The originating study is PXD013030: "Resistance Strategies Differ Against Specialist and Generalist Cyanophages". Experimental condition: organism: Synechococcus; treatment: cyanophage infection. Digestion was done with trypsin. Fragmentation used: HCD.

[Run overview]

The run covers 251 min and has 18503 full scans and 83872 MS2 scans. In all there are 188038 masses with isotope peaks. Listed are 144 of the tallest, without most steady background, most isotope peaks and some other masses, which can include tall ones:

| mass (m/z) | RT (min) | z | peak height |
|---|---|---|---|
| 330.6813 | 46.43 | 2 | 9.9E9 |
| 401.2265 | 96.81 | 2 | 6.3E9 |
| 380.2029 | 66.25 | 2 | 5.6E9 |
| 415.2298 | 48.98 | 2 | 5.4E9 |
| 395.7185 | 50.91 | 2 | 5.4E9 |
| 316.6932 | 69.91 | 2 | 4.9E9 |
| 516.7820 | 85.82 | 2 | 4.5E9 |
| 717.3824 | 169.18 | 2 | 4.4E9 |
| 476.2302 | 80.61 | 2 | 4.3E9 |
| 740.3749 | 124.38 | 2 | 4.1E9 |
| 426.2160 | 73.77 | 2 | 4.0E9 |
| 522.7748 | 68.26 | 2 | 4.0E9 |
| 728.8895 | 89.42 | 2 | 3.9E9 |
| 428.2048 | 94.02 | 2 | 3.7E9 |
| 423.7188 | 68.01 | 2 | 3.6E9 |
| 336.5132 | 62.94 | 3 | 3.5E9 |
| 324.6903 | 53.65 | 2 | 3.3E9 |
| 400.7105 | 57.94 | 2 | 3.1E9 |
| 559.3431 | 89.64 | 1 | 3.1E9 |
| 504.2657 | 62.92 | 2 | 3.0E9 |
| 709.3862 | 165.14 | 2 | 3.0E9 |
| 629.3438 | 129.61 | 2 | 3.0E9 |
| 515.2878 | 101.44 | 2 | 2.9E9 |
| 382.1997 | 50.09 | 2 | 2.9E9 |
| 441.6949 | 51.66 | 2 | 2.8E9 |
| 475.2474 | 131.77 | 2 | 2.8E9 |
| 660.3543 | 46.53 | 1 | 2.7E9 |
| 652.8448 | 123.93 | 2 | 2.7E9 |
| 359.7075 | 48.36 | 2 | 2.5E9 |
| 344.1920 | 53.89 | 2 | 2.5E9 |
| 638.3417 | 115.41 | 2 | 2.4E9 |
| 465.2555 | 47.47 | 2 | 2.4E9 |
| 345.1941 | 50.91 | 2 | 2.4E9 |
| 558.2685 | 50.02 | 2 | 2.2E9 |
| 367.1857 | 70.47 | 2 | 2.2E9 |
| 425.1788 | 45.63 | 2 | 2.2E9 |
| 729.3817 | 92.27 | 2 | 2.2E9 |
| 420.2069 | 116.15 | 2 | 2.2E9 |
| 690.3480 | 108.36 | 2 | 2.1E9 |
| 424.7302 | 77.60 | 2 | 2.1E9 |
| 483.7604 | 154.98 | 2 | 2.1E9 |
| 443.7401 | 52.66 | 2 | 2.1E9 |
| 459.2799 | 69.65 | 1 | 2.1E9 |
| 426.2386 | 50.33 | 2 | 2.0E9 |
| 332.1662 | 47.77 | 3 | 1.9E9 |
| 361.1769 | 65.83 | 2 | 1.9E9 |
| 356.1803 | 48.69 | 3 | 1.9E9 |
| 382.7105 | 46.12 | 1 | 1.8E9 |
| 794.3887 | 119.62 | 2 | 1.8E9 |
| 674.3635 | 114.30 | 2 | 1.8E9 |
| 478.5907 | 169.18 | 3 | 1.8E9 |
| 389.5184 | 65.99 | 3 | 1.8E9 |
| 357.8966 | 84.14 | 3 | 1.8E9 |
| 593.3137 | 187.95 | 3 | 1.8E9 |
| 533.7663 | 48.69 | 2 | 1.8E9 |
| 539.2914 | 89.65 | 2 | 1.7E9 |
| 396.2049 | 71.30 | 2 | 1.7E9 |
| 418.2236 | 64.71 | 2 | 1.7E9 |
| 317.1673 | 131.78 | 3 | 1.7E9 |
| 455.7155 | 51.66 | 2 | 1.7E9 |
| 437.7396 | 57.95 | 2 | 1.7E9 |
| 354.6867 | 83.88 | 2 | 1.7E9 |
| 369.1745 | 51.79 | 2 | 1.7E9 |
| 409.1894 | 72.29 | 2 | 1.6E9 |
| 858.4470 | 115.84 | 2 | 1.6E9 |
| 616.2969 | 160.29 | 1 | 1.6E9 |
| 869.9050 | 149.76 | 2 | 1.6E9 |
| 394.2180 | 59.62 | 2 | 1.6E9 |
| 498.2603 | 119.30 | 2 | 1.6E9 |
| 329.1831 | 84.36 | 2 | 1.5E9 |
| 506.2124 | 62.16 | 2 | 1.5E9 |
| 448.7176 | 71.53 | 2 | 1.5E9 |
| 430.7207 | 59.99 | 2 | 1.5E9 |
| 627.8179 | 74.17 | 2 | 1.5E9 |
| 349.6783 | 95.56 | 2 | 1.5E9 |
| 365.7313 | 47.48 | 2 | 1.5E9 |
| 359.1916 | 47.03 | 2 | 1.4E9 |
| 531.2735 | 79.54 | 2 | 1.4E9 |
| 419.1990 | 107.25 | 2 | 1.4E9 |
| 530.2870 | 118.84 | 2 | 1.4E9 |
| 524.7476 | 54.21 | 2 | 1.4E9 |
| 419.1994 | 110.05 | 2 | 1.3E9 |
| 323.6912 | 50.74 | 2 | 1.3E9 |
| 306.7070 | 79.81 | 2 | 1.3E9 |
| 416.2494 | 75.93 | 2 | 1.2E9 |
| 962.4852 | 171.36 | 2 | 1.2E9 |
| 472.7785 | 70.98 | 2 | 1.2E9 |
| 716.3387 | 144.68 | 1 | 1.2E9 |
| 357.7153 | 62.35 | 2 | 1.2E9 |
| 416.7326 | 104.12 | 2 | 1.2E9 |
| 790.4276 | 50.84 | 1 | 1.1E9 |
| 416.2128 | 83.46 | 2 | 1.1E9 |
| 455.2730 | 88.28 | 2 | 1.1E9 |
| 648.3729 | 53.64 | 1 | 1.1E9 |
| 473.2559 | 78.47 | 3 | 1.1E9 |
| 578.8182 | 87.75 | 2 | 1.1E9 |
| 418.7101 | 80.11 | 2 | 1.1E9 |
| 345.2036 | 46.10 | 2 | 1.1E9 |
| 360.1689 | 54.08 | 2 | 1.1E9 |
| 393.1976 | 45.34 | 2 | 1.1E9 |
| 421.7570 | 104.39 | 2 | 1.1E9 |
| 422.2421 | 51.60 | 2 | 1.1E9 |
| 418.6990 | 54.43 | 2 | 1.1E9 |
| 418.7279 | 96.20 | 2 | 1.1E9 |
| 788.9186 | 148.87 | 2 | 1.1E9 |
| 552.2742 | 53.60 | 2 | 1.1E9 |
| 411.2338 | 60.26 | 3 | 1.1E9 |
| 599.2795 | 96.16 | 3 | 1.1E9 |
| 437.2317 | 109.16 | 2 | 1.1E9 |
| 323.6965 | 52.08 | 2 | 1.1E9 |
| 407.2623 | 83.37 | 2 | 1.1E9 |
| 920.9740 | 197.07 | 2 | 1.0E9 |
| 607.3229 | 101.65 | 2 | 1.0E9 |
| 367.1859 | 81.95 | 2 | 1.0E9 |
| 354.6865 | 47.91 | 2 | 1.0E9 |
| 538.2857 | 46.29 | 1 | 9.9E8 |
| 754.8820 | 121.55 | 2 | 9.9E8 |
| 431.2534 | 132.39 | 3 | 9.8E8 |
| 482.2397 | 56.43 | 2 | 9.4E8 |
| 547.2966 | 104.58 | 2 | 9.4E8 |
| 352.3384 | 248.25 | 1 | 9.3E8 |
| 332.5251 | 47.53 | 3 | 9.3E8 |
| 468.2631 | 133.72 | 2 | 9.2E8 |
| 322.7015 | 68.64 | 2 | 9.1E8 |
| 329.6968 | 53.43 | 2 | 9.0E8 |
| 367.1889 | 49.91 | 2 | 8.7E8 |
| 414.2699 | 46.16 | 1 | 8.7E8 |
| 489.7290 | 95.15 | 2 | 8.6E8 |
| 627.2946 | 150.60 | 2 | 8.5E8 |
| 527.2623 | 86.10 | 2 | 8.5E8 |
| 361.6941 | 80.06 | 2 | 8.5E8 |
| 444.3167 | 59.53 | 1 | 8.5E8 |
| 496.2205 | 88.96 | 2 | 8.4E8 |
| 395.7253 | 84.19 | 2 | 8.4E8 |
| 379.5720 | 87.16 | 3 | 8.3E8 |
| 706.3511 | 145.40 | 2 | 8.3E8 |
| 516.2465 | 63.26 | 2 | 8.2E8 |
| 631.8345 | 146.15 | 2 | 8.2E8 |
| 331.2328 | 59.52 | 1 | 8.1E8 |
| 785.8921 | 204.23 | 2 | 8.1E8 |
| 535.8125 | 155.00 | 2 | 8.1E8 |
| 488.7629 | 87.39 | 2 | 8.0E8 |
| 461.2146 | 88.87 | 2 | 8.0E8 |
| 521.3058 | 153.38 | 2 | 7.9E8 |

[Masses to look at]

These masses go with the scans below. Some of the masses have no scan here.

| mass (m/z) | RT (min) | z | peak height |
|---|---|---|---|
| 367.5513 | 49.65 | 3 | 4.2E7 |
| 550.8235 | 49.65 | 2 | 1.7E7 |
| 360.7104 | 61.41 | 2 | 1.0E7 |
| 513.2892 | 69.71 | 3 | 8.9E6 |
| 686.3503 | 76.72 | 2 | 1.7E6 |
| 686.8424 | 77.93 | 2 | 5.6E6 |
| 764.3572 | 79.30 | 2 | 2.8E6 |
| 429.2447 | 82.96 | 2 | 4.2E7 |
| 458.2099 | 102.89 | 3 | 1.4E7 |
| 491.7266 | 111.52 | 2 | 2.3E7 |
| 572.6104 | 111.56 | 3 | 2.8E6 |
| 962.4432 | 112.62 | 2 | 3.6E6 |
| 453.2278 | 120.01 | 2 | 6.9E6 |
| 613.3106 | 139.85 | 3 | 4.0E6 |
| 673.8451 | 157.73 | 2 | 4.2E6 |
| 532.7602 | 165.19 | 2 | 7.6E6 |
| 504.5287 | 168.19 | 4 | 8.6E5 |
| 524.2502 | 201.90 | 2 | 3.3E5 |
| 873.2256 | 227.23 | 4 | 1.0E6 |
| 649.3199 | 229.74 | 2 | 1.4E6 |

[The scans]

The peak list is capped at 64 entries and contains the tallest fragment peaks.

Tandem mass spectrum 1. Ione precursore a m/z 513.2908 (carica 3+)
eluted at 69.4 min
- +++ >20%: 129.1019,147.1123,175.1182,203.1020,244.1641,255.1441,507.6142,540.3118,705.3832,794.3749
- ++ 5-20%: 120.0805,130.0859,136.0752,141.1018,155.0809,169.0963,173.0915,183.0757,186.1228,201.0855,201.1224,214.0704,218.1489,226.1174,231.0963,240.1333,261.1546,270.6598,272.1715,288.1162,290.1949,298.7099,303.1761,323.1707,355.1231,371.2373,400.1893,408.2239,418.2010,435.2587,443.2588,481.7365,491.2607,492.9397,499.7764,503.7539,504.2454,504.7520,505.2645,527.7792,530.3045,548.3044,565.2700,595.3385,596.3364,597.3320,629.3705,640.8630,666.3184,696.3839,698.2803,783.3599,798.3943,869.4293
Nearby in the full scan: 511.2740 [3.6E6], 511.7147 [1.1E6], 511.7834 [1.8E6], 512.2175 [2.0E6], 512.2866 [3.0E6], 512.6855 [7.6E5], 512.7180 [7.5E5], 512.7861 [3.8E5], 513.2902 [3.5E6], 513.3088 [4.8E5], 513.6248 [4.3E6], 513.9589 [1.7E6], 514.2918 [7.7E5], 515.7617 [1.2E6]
What each peak is:
147.11  y1 +K
218.15  y2 +A
443.26  y4 +PQ
540.31  y5 +P
270.66  y5^2
798.39  y7 +EE
869.43  y8 +A
527.78  y9^2 +K(+57.02)
640.86  y11^2 +IL
705.38  y12^2 +E
435.26  b7^2
499.78  b8^2 +E
548.30  b9^2 +P
696.38  b12^2 +PQA
129.10  y1-H2O
130.09  y1-NH3
201.12  y2-NH3
240.13  b2-H2O
491.26  b8-NH3^2
507.61  parent-NH3^3
323.17  PPQ internal
Peptide: KEILK(+57.02)AEEPPQAK 85%

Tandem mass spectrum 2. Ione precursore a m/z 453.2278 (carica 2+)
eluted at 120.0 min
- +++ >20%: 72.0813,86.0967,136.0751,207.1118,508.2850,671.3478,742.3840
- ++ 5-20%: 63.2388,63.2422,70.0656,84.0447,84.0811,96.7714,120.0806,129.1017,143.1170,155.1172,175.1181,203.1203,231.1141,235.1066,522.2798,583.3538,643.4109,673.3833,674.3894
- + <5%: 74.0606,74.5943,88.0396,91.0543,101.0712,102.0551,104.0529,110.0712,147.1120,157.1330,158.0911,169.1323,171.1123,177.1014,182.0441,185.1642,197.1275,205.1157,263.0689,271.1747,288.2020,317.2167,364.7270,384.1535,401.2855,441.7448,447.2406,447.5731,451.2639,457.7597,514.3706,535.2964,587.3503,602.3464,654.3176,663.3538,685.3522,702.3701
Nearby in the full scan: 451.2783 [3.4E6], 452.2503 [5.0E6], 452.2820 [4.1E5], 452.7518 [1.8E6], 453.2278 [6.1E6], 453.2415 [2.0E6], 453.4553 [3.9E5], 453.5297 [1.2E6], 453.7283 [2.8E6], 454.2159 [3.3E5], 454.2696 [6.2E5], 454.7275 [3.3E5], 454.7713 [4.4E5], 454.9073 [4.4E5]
What each peak is:
175.12  y1 +R
288.20  y2 +L
451.26  y3 +Y
508.29  y4 +G
671.35  y5 +Y
742.38  y6 +A
235.11  b2 +YA
158.09  y1-NH3
271.17  y2-NH3
654.32  y5-NH3
207.11  a2
384.15  YGY internal
86.10  Imm-L/I
136.08  Imm-Y
Peptide: YAYGYLR 99%

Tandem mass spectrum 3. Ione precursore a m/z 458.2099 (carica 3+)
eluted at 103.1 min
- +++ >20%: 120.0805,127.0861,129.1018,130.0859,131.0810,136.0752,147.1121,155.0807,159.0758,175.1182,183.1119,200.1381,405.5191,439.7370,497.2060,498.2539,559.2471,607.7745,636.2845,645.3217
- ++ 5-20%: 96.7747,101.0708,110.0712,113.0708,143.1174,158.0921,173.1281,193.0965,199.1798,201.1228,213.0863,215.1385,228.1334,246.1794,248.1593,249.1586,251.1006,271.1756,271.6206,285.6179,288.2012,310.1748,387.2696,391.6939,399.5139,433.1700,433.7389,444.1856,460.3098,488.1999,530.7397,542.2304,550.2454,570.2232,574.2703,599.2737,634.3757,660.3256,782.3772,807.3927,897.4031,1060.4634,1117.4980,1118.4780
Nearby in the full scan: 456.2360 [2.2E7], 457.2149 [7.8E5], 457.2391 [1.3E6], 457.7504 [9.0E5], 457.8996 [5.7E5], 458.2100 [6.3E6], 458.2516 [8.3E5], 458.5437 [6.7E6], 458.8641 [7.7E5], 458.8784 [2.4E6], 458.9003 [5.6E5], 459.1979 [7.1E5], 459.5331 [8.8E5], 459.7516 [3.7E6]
What each peak is:
147.11  y1 +K
310.17  y2 +Y
498.25  y4 +ST
645.32  y5 +F
782.38  y6 +H
391.69  y6^2
897.40  y7 +D
1060.46  y8 +Y
530.74  y8^2
1117.50  y9 +G
559.25  y9^2
607.77  y10^2 +P
405.52  y10^3
636.28  y11^2 +G
159.08  b2 +TG
129.10  y1-H2O
130.09  y1-NH3
550.25  y9-H2O^2
131.08  a2
228.13  a3
127.09  GP-CO internal
155.08  GP internal
433.17  PGYD internal
110.07  Imm-H
120.08  Imm-F
136.08  Imm-Y
Peptide: TGPGYDHFSTYK 99%

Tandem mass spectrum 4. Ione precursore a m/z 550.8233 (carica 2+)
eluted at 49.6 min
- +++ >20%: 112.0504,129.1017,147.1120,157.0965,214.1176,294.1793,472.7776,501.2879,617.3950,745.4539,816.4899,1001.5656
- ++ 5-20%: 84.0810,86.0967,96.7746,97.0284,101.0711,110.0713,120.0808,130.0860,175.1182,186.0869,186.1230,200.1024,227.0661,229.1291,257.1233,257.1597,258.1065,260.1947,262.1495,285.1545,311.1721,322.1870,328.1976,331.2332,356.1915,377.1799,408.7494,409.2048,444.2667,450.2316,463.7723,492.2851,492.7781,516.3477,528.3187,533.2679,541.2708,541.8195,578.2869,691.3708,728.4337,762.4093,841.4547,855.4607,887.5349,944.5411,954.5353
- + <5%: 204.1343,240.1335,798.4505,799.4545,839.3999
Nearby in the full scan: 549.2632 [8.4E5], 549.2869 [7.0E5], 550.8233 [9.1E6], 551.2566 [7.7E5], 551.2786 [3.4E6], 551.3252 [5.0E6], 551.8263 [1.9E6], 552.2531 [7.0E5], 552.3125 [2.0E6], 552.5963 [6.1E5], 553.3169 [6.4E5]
What each peak is:
147.11  y1 +K
260.19  y2 +I
331.23  y3 +A
516.35  y4 +K(+57.02)
617.40  y5 +T
745.45  y6 +Q
816.49  y7 +A
408.75  y7^2
887.53  y8 +A
444.27  y8^2
944.54  y9 +G
472.78  y9^2
1001.57  y10 +G
501.29  y10^2
157.10  b2 +VG
214.12  b3 +G
285.15  b4 +A
356.19  b5 +A
841.45  b9
954.54  b10 +I
130.09  y1-NH3
728.43  y6-NH3
463.77  y9-H2O^2
492.29  y10-H2O^2
492.78  y10-NH3^2
129.10  a2
186.12  a3
257.16  a4
328.20  a5
541.82  parent-H2O^2
186.09  GGA internal
200.10  AQ internal
257.12  GGAA internal
84.08  Imm-K-NH3
86.10  Imm-L/I
101.07  Imm-Q
Peptide: VGGAAQTK(+57.02)AIK 90%

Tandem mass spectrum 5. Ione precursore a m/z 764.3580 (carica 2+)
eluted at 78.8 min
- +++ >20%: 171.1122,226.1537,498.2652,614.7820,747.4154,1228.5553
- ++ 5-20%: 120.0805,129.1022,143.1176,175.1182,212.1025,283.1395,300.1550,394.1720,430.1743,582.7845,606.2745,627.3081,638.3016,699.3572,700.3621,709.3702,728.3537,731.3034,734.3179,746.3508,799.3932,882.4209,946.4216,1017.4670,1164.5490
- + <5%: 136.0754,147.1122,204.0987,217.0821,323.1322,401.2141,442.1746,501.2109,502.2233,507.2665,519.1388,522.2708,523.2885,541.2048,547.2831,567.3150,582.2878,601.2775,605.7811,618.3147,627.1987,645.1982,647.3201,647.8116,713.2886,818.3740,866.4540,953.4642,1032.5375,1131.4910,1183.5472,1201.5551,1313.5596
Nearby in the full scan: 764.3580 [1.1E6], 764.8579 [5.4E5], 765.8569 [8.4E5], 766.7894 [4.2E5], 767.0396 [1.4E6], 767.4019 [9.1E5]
What each peak is:
175.12  y1 +R
401.21  y3 +PE
498.27  y4 +P
627.31  y5 +E
728.35  y6 +T
799.39  y7 +A
946.42  y8 +M(+15.99)
1017.47  y9 +A
1131.49  y10 +N
1228.56  y11 +P
614.78  y11^2
171.11  b2 +VA
300.16  b3 +E
582.29  b6 +PNA
953.46  y9-CH4SO
582.78  y11-CH4SO^2
605.78  y11-H2O^2
606.27  y11-NH3^2
143.12  a2
212.10  PN internal
283.14  PNA internal
430.17  PNAM(+15.99) internal
501.21  PNAM(+15.99)A internal
Peptide: VAEPNAM(+15.99)ATEPPER 99%

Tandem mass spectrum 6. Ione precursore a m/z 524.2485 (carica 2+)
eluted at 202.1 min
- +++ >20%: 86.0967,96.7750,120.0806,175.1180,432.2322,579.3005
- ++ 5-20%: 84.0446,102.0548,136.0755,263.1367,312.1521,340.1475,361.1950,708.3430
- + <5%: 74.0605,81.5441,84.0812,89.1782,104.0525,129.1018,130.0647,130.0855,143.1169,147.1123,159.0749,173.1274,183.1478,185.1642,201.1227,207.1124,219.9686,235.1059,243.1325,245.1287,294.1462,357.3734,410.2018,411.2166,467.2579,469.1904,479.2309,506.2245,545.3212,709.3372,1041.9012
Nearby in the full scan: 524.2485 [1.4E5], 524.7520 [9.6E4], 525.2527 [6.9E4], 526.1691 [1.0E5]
What each peak is:
175.12  y1 +R
361.20  y2 +W
432.23  y3 +A
579.30  y4 +F
708.34  y5 +E
411.22  y6^2 +L
340.15  b3 +(-17.03)-QDL
469.19  b4 +E
84.04  a1
312.15  a3
243.13  LE internal
86.10  Imm-L/I
102.05  Imm-E
120.08  Imm-F
Peptide: (-17.03)-QDLEFAWR 99%

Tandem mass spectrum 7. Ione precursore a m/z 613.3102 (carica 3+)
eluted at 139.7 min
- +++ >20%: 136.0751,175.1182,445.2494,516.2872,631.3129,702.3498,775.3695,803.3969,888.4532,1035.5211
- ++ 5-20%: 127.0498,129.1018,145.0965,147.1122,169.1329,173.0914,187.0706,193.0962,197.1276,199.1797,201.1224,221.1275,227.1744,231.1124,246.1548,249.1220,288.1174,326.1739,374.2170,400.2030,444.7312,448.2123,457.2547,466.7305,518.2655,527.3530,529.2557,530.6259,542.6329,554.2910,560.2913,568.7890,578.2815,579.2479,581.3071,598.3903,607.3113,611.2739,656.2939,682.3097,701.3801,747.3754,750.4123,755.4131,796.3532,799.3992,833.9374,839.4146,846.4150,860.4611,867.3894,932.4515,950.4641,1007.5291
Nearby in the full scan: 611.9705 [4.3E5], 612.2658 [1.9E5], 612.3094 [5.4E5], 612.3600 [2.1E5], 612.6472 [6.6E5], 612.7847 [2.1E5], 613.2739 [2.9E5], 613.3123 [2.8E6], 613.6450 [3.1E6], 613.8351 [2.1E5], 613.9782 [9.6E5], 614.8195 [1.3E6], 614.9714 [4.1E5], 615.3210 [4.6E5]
What each peak is:
175.12  y1 +R
246.15  y2 +A
374.22  y3 +Q
445.25  y4 +A
516.29  y5 +A
631.31  y6 +D
702.35  y7 +A
803.40  y8 +T
950.46  y9 +F
579.25  b5
775.37  b7 +PV
888.45  b8 +I
444.73  b8^2
1035.52  b9 +F
518.27  b9^2
568.79  b10^2 +T
932.45  y9-H2O
466.73  y9-H2O^2
747.38  a7
860.46  a8
1007.53  a9
607.31  parent-H2O^3
145.10  TA-CO internal
169.13  PV-CO internal
173.09  TA internal
187.07  AD internal
197.13  PV internal
221.13  FT-CO internal
231.11  FT-H2O internal
249.12  FT internal
288.12  TAD internal
136.08  Imm-Y
Peptide: GDSYRPVIFTADAAQAR 99%

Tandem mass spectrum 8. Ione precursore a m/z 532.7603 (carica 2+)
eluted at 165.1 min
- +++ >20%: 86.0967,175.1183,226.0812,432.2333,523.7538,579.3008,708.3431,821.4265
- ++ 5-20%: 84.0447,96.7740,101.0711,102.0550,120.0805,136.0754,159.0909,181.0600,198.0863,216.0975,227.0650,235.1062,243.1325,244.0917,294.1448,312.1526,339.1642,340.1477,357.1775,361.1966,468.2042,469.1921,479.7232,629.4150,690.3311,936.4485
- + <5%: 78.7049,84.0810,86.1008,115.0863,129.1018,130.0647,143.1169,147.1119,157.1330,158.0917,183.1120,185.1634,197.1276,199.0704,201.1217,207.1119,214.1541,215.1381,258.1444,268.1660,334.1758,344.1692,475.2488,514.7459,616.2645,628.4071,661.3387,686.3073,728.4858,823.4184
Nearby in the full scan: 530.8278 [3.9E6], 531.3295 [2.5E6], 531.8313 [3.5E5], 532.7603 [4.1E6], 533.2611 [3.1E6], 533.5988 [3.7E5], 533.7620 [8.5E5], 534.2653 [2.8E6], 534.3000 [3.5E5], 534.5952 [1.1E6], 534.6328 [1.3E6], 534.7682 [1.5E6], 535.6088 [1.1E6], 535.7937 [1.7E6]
Relative to scan 6, the neutral mass is about 17.02 Da heavier. Recurring here: scan 6's y1, y2, y3, y4 and y5. Shifted by that mass: scan 6's b3 to 357.18.
What each peak is:
175.12  y1 +R
361.20  y2 +W
432.23  y3 +A
579.30  y4 +F
708.34  y5 +E
821.43  y6 +L
936.45  y7 +D
244.09  b2 +QD
357.18  b3 +L
158.09  y1-NH3
344.17  y2-NH3
690.33  y5-H2O
226.08  b2-H2O
227.07  b2-NH3
339.16  b3-H2O
340.15  b3-NH3
468.20  b4-H2O
469.19  b4-NH3
616.26  b5-NH3
686.31  b6-H2O
101.07  a1
216.10  a2
523.75  parent-H2O^2
215.14  LE-CO internal
243.13  LE internal
84.04  Imm-E-H2O
86.10  Imm-L/I
102.06  Imm-E
120.08  Imm-F
159.09  Imm-W
Peptide: QDLEFAWR 99%

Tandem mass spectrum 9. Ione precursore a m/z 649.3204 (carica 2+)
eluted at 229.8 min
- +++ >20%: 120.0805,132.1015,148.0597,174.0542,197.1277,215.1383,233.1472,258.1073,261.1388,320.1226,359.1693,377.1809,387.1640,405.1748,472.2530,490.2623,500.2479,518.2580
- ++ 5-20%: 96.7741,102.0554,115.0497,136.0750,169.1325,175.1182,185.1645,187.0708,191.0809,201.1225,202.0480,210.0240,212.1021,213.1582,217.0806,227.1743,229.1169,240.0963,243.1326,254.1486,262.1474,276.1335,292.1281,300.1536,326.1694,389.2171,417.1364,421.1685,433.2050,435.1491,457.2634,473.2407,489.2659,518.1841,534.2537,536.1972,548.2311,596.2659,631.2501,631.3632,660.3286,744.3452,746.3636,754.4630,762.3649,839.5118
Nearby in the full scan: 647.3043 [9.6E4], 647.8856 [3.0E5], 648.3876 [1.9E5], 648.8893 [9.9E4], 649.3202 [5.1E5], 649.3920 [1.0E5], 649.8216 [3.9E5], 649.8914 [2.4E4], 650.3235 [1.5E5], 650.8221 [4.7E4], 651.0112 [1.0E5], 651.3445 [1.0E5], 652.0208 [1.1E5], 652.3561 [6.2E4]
What each peak is:
132.10  y1 +L
233.15  y2 +T
187.07  b2 +EG
258.11  b3 +A
405.17  b4 +F
518.26  b5 +I
746.36  b7 +LD
215.14  y2-H2O
433.21  y3-H2O
534.25  y4-H2O
762.36  y6-H2O
240.10  b3-H2O
387.16  b4-H2O
500.25  b5-H2O
102.06  a1
377.18  a4
490.26  a5
201.12  LD-CO internal
217.08  DT internal
227.17  IL internal
229.12  LD internal
276.13  GAF internal
292.13  TW(+31.99)-CO internal
320.12  TW(+31.99) internal
389.22  GAFI internal
417.14  DTW(+31.99)-H2O internal
421.17  TW(+31.99)T internal
435.15  DTW(+31.99) internal
489.27  FILD internal
536.20  DTW(+31.99)T internal
548.23  LDTW(+31.99) internal
120.08  Imm-F
Peptide: EGAFILDTW(+31.99)TL 90%

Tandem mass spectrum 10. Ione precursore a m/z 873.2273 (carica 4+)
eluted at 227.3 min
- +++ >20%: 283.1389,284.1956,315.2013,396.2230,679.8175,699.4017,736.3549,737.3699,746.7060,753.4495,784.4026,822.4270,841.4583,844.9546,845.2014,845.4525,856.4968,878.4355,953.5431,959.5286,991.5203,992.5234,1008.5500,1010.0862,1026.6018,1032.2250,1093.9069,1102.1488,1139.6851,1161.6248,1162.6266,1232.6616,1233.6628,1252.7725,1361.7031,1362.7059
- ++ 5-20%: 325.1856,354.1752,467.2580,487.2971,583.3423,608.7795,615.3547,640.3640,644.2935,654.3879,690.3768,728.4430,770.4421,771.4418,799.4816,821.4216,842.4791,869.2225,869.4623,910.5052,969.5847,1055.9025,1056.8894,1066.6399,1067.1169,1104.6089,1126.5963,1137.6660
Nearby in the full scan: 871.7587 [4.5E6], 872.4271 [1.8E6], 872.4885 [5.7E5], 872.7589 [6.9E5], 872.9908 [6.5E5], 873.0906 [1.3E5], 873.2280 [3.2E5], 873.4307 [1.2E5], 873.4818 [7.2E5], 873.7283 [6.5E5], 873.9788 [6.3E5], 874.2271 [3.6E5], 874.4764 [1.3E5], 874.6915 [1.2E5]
What each peak is:
487.30  y5
615.35  y6 +Q
728.44  y7 +I
799.48  y8 +A
856.50  y9 +G
969.58  y10 +I
1026.60  y11 +G
1139.69  y12 +I
1252.77  y13 +I
583.34  y18^3
953.54  y20^2 +GT
1010.09  y21^2 +L
1066.64  y22^2 +L
1102.15  y23^2 +A
1137.67  y24^2 +A
910.51  y29^3
959.53  y30^3 +F
1008.55  y31^3 +F
1032.23  y32^3 +A
1055.90  y33^3 +A
1093.91  y34^3 +N
844.95  y35^4 +P
325.19  b3 +LPN
396.22  b4 +A
467.26  b5 +A
608.78  b12^2
644.29  b13^2 +A
679.82  b14^2 +A
736.35  b15^2 +L
821.42  b17^2 +LG
746.71  b23^3
784.40  b24^3 +I
283.14  PNA internal
354.18  PNAA internal
845.20  y35^4 M+1
845.45  y35^4 M+2
Peptide: LPNAAFFGGM(+15.99)GHAALLGTTSLGHIIGIGAIQGLAAR 99%
Further peaks fit a co-eluting peptide: VALVEAGIIGMTVSEVR, 2+, precursor 872.49. Ions: b3 284.20, b7 640.36, y6 690.38, b8 753.45, y8 878.44, y9 991.52, y10 1104.61, y11 1161.62, y12 1232.66, y13 1361.70

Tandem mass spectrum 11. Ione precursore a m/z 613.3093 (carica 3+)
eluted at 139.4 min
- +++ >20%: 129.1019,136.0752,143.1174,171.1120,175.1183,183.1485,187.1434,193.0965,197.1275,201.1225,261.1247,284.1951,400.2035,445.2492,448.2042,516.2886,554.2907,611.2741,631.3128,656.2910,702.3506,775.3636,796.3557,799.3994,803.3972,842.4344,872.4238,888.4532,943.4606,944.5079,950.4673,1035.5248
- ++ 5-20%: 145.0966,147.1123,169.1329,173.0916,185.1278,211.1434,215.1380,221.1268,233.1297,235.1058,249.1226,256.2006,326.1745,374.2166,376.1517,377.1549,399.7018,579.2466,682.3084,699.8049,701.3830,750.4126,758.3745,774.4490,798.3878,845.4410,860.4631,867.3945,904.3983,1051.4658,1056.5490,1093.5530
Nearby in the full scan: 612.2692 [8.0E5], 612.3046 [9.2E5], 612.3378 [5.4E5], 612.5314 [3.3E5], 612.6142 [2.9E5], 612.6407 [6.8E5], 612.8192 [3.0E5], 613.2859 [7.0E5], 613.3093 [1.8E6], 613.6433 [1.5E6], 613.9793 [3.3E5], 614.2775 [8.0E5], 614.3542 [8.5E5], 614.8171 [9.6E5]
The same precursor as scan 7 and at about the same time. Recurring here: that scan's y1, y3, y4, y5, y6, y7, y8 and y9.
What each peak is:
175.12  y1 +R
374.22  y3 +QA
445.25  y4 +A
516.29  y5 +A
631.31  y6 +D
702.35  y7 +A
803.40  y8 +T
950.47  y9 +F
579.25  b5
775.36  b7 +PV
888.45  b8 +I
1035.52  b9 +F
860.46  a8
136.08  Imm-Y
Peptide: GDSYRPVIFTADAAQAR 99%

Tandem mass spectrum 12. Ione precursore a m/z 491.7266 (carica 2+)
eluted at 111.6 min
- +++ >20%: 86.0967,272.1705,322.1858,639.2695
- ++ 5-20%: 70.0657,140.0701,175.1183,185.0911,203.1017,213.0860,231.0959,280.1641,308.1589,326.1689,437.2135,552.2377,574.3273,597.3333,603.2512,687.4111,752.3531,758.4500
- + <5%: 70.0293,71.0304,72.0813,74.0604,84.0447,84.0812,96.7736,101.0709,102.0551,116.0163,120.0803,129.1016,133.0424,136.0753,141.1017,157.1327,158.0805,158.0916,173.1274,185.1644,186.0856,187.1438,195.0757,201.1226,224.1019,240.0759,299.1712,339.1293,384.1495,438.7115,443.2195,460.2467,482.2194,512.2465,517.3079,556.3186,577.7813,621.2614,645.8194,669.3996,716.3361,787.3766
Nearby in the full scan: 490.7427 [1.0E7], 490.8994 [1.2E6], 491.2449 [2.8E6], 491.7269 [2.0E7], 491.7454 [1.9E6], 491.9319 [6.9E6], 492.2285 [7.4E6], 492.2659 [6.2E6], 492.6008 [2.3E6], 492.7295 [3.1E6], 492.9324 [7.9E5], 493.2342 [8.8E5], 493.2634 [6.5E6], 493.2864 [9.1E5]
What each peak is:
175.12  y1 +R
322.19  y2 +F
437.21  y3 +D
552.24  y4 +D
639.27  y5 +S
752.35  y6 +L
231.10  b2 +ET
158.09  y1-NH3
621.26  y5-H2O
213.09  b2-H2O
326.17  b3-H2O
102.06  a1
203.10  a2
173.13  LS-CO internal
201.12  LS internal
74.06  Imm-T
84.04  Imm-E-H2O
86.10  Imm-L/I
120.08  Imm-F
Peptide: ETLSDDFR 99%

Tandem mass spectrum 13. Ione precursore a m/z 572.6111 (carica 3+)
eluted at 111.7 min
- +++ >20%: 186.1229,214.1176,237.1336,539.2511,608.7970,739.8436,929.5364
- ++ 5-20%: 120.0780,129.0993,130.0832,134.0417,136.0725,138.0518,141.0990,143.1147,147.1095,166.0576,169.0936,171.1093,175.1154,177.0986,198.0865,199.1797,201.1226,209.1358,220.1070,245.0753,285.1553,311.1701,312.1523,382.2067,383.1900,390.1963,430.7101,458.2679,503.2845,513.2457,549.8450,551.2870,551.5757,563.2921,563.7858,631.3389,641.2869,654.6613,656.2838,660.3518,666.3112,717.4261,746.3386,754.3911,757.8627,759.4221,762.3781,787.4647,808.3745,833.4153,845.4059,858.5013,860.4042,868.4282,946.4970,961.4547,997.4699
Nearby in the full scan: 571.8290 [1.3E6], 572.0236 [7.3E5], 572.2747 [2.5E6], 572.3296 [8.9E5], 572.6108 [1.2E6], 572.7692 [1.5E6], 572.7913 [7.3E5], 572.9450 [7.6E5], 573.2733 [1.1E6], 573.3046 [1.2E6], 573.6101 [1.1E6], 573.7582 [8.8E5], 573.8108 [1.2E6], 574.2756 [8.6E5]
What each peak is:
551.29  y9^2
608.80  y10^2 +D
666.31  y11^2 +D
739.84  y12^2 +F
808.37  y13^2 +H
539.25  y13^3
237.13  b2 +VH
120.08  Imm-F
Peptide: VHFDDREEAEQALR isolated at M+1 90%

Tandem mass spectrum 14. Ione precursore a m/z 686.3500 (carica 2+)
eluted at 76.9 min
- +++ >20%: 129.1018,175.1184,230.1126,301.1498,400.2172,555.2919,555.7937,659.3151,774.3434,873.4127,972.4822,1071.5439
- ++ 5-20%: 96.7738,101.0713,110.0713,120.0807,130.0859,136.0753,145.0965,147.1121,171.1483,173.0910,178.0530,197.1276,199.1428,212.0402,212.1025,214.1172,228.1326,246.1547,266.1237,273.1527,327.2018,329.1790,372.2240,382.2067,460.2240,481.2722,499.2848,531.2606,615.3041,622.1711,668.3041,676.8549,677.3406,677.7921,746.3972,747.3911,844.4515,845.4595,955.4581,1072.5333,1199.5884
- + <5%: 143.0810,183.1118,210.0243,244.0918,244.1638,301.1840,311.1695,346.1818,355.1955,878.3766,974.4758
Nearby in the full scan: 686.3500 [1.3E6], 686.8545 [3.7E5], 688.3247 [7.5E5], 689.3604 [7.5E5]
What each peak is:
175.12  y1 +R
346.18  y3 +GN
460.22  y4 +N
531.26  y5 +A
659.32  y6 +Q
774.34  y7 +D
873.41  y8 +V
972.48  y9 +V
1071.54  y10 +V
173.09  b2 +AT
230.11  b3 +G
301.15  b4 +A
400.22  b5 +V
499.28  b6 +V
955.46  y9-NH3
212.10  b3-H2O
382.21  b5-H2O
481.27  b6-H2O
145.10  a2
273.15  a4
372.22  a5
677.34  parent-H2O^2
171.15  VV-CO internal
199.14  VV internal
228.13  GAV internal
244.09  DQ internal
327.20  GAVV internal
329.18  TGAV internal
101.07  Imm-Q
Peptide: ATGAVVVDQANGNR 99%

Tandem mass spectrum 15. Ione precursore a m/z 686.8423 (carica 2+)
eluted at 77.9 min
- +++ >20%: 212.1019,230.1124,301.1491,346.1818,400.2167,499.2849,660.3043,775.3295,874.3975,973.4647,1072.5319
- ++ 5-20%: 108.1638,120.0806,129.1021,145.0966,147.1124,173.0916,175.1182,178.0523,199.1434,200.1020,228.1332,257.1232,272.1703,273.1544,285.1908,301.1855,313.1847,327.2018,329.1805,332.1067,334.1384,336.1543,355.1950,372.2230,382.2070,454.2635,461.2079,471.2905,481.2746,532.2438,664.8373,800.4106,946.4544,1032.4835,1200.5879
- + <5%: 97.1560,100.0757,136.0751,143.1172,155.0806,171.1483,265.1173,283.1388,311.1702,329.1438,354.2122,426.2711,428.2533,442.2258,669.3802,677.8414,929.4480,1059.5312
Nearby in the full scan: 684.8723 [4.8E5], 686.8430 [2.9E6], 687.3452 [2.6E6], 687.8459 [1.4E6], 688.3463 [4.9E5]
Relative to scan 14, the neutral mass is about 0.98 Da heavier. Shared peaks include scan 14's b2, b3, b4, b5, b6, y1 and y3. Shifted by that mass: that scan's y4 to 461.21, y5 to 532.24, y6 to 660.30, y7 to 775.33, y8 to 874.40.
What each peak is:
175.12  y1 +R
346.18  y3 +GN
461.21  y4 +N(+0.98)
532.24  y5 +A
660.30  y6 +Q
775.33  y7 +D
874.40  y8 +V
973.46  y9 +V
1072.53  y10 +V
1200.59  y12 +GA
173.09  b2 +AT
230.11  b3 +G
301.15  b4 +A
400.22  b5 +V
499.28  b6 +V
155.08  b2-H2O
212.10  b3-H2O
283.14  b4-H2O
382.21  b5-H2O
481.27  b6-H2O
145.10  a2
273.15  a4
372.22  a5
471.29  a6
677.84  parent-H2O^2
171.15  VV-CO internal
199.14  VV internal
200.10  QA internal
228.13  GAV internal
327.20  GAVV internal
329.18  TGAV internal
442.23  VVDQ internal
Peptide: ATGAVVVDQAN(+0.98)GNR 98%

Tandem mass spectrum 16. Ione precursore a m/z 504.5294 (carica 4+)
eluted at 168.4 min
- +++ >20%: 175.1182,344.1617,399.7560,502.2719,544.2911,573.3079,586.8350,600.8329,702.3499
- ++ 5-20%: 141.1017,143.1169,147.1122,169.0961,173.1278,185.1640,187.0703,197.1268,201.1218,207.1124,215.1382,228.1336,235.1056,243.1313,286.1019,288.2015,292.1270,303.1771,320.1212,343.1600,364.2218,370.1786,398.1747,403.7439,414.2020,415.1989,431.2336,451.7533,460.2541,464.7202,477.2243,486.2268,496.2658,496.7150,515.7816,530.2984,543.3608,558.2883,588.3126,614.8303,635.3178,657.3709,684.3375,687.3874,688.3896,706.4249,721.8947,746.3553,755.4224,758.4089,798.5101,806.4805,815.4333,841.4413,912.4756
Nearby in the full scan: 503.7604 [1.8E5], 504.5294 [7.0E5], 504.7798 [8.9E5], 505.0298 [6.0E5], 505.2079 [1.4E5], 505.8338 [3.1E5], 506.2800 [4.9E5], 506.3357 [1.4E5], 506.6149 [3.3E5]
What each peak is:
175.12  y1 +R
303.18  y2 +Q
431.23  y3 +Q
502.27  y4 +A
573.31  y5 +A
702.35  y6 +E
815.43  y7 +I
755.42  b7
451.75  b8^2 +F
515.78  b9^2 +Q
544.29  b10^2 +G
600.83  b11^2 +L
657.37  b12^2 +I
721.89  b13^2 +E
684.34  y6-H2O
912.48  b17-NH3^2
215.14  IE-CO internal
243.13  IE internal
Peptide: PGRPHPLFQGLIEAAQQR 99%

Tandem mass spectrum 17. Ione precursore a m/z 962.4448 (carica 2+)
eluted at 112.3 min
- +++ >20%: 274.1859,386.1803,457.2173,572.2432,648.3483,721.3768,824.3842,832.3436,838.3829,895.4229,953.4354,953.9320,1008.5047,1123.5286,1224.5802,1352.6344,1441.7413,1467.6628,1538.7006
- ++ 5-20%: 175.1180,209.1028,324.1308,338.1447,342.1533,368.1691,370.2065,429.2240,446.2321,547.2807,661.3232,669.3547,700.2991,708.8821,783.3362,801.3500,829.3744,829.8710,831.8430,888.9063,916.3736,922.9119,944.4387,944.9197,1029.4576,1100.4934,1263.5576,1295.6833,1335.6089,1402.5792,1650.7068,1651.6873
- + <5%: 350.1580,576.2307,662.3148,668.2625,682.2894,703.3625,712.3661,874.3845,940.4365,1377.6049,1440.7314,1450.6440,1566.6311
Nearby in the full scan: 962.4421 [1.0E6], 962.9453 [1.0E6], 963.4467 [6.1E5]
What each peak is:
175.12  y1 +R
274.19  y2 +V
446.23  y4 +GD
547.28  y5 +T
661.32  y6 +N
824.38  y7 +Y
895.42  y8 +A
1008.50  y9 +L
1123.53  y10 +D
1224.58  y11 +T
1352.63  y12 +Q
1467.66  y13 +D
1538.70  y14 +A
838.38  y15^2 +H
888.91  y16^2 +T
386.18  b3 +FTH
457.22  b4 +A
572.24  b5 +D
700.30  b6 +Q
801.35  b7 +T
916.37  b8 +D
1029.46  b9 +L
1100.49  b10 +A
1263.56  b11 +Y
1377.60  b12 +N
1650.71  b15 +TGD
1335.61  y12-NH3
1450.64  y13-NH3
829.37  y15-H2O^2
829.87  y15-NH3^2
368.17  b3-H2O
682.29  b6-H2O
783.34  b7-H2O
429.22  a4
953.44  parent-H2O^2
953.93  parent-NH3^2
209.10  HA internal
324.13  HAD internal
Peptide: FTHADQTDLAYNTGDVR 99%

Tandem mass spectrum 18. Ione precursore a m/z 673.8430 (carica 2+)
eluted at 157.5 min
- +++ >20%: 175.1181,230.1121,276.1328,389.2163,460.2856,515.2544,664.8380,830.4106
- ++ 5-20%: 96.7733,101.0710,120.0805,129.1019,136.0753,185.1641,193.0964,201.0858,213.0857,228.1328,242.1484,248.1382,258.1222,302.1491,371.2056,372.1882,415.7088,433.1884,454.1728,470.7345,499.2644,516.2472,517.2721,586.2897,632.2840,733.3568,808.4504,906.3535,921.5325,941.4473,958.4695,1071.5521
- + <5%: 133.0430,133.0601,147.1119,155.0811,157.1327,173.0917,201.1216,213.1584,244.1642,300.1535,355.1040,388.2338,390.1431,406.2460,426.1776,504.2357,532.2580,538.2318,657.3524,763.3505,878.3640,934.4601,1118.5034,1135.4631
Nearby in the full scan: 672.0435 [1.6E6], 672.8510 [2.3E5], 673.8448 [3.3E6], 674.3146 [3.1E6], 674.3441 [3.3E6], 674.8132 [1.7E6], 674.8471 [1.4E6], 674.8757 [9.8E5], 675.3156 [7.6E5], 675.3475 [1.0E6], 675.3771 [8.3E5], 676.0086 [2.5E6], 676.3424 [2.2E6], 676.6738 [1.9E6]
What each peak is:
175.12  y1 +R
515.25  y5
586.29  y6 +A
733.36  y7 +F
830.41  y8 +P
415.71  y8^2
958.47  y9 +Q
1071.55  y10 +L
276.13  b2 +QF
389.22  b3 +L
517.27  b4 +Q
941.45  y9-NH3
470.73  y9-H2O^2
258.12  b2-H2O
371.21  b3-H2O
372.19  b3-NH3
499.26  b4-H2O
101.07  a1
248.14  a2
664.84  parent-H2O^2
155.08  PG internal
242.15  LQ internal
120.08  Imm-F
Peptide: QFLQPFAPGADR 99%

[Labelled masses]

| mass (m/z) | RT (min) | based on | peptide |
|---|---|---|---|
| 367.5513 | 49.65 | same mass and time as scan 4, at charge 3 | VGGAAQTK(+57.02)AIK |
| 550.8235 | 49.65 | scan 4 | VGGAAQTK(+57.02)AIK |
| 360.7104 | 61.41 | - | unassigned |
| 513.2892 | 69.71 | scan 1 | KEILK(+57.02)AEEPPQAK |
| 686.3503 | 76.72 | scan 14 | ATGAVVVDQANGNR |
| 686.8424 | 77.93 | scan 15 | ATGAVVVDQAN(+0.98)GNR |
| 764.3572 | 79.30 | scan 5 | VAEPNAM(+15.99)ATEPPER |
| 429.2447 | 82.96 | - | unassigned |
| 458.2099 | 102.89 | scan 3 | TGPGYDHFSTYK |
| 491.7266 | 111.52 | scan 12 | ETLSDDFR |
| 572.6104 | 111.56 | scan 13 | VHFDDREEAEQALR isolated at M+1 |
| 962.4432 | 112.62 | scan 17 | FTHADQTDLAYNTGDVR |
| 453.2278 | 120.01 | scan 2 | YAYGYLR |
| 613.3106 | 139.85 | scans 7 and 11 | GDSYRPVIFTADAAQAR |
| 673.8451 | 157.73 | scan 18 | QFLQPFAPGADR |
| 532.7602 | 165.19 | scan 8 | QDLEFAWR |
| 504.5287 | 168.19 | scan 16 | PGRPHPLFQGLIEAAQQR |
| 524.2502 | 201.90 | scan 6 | (-17.03)-QDLEFAWR |
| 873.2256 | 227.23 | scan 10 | LPNAAFFGGM(+15.99)GHAALLGTTSLGHIIGIGAIQGLAAR |
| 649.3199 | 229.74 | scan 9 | EGAFILDTW(+31.99)TL |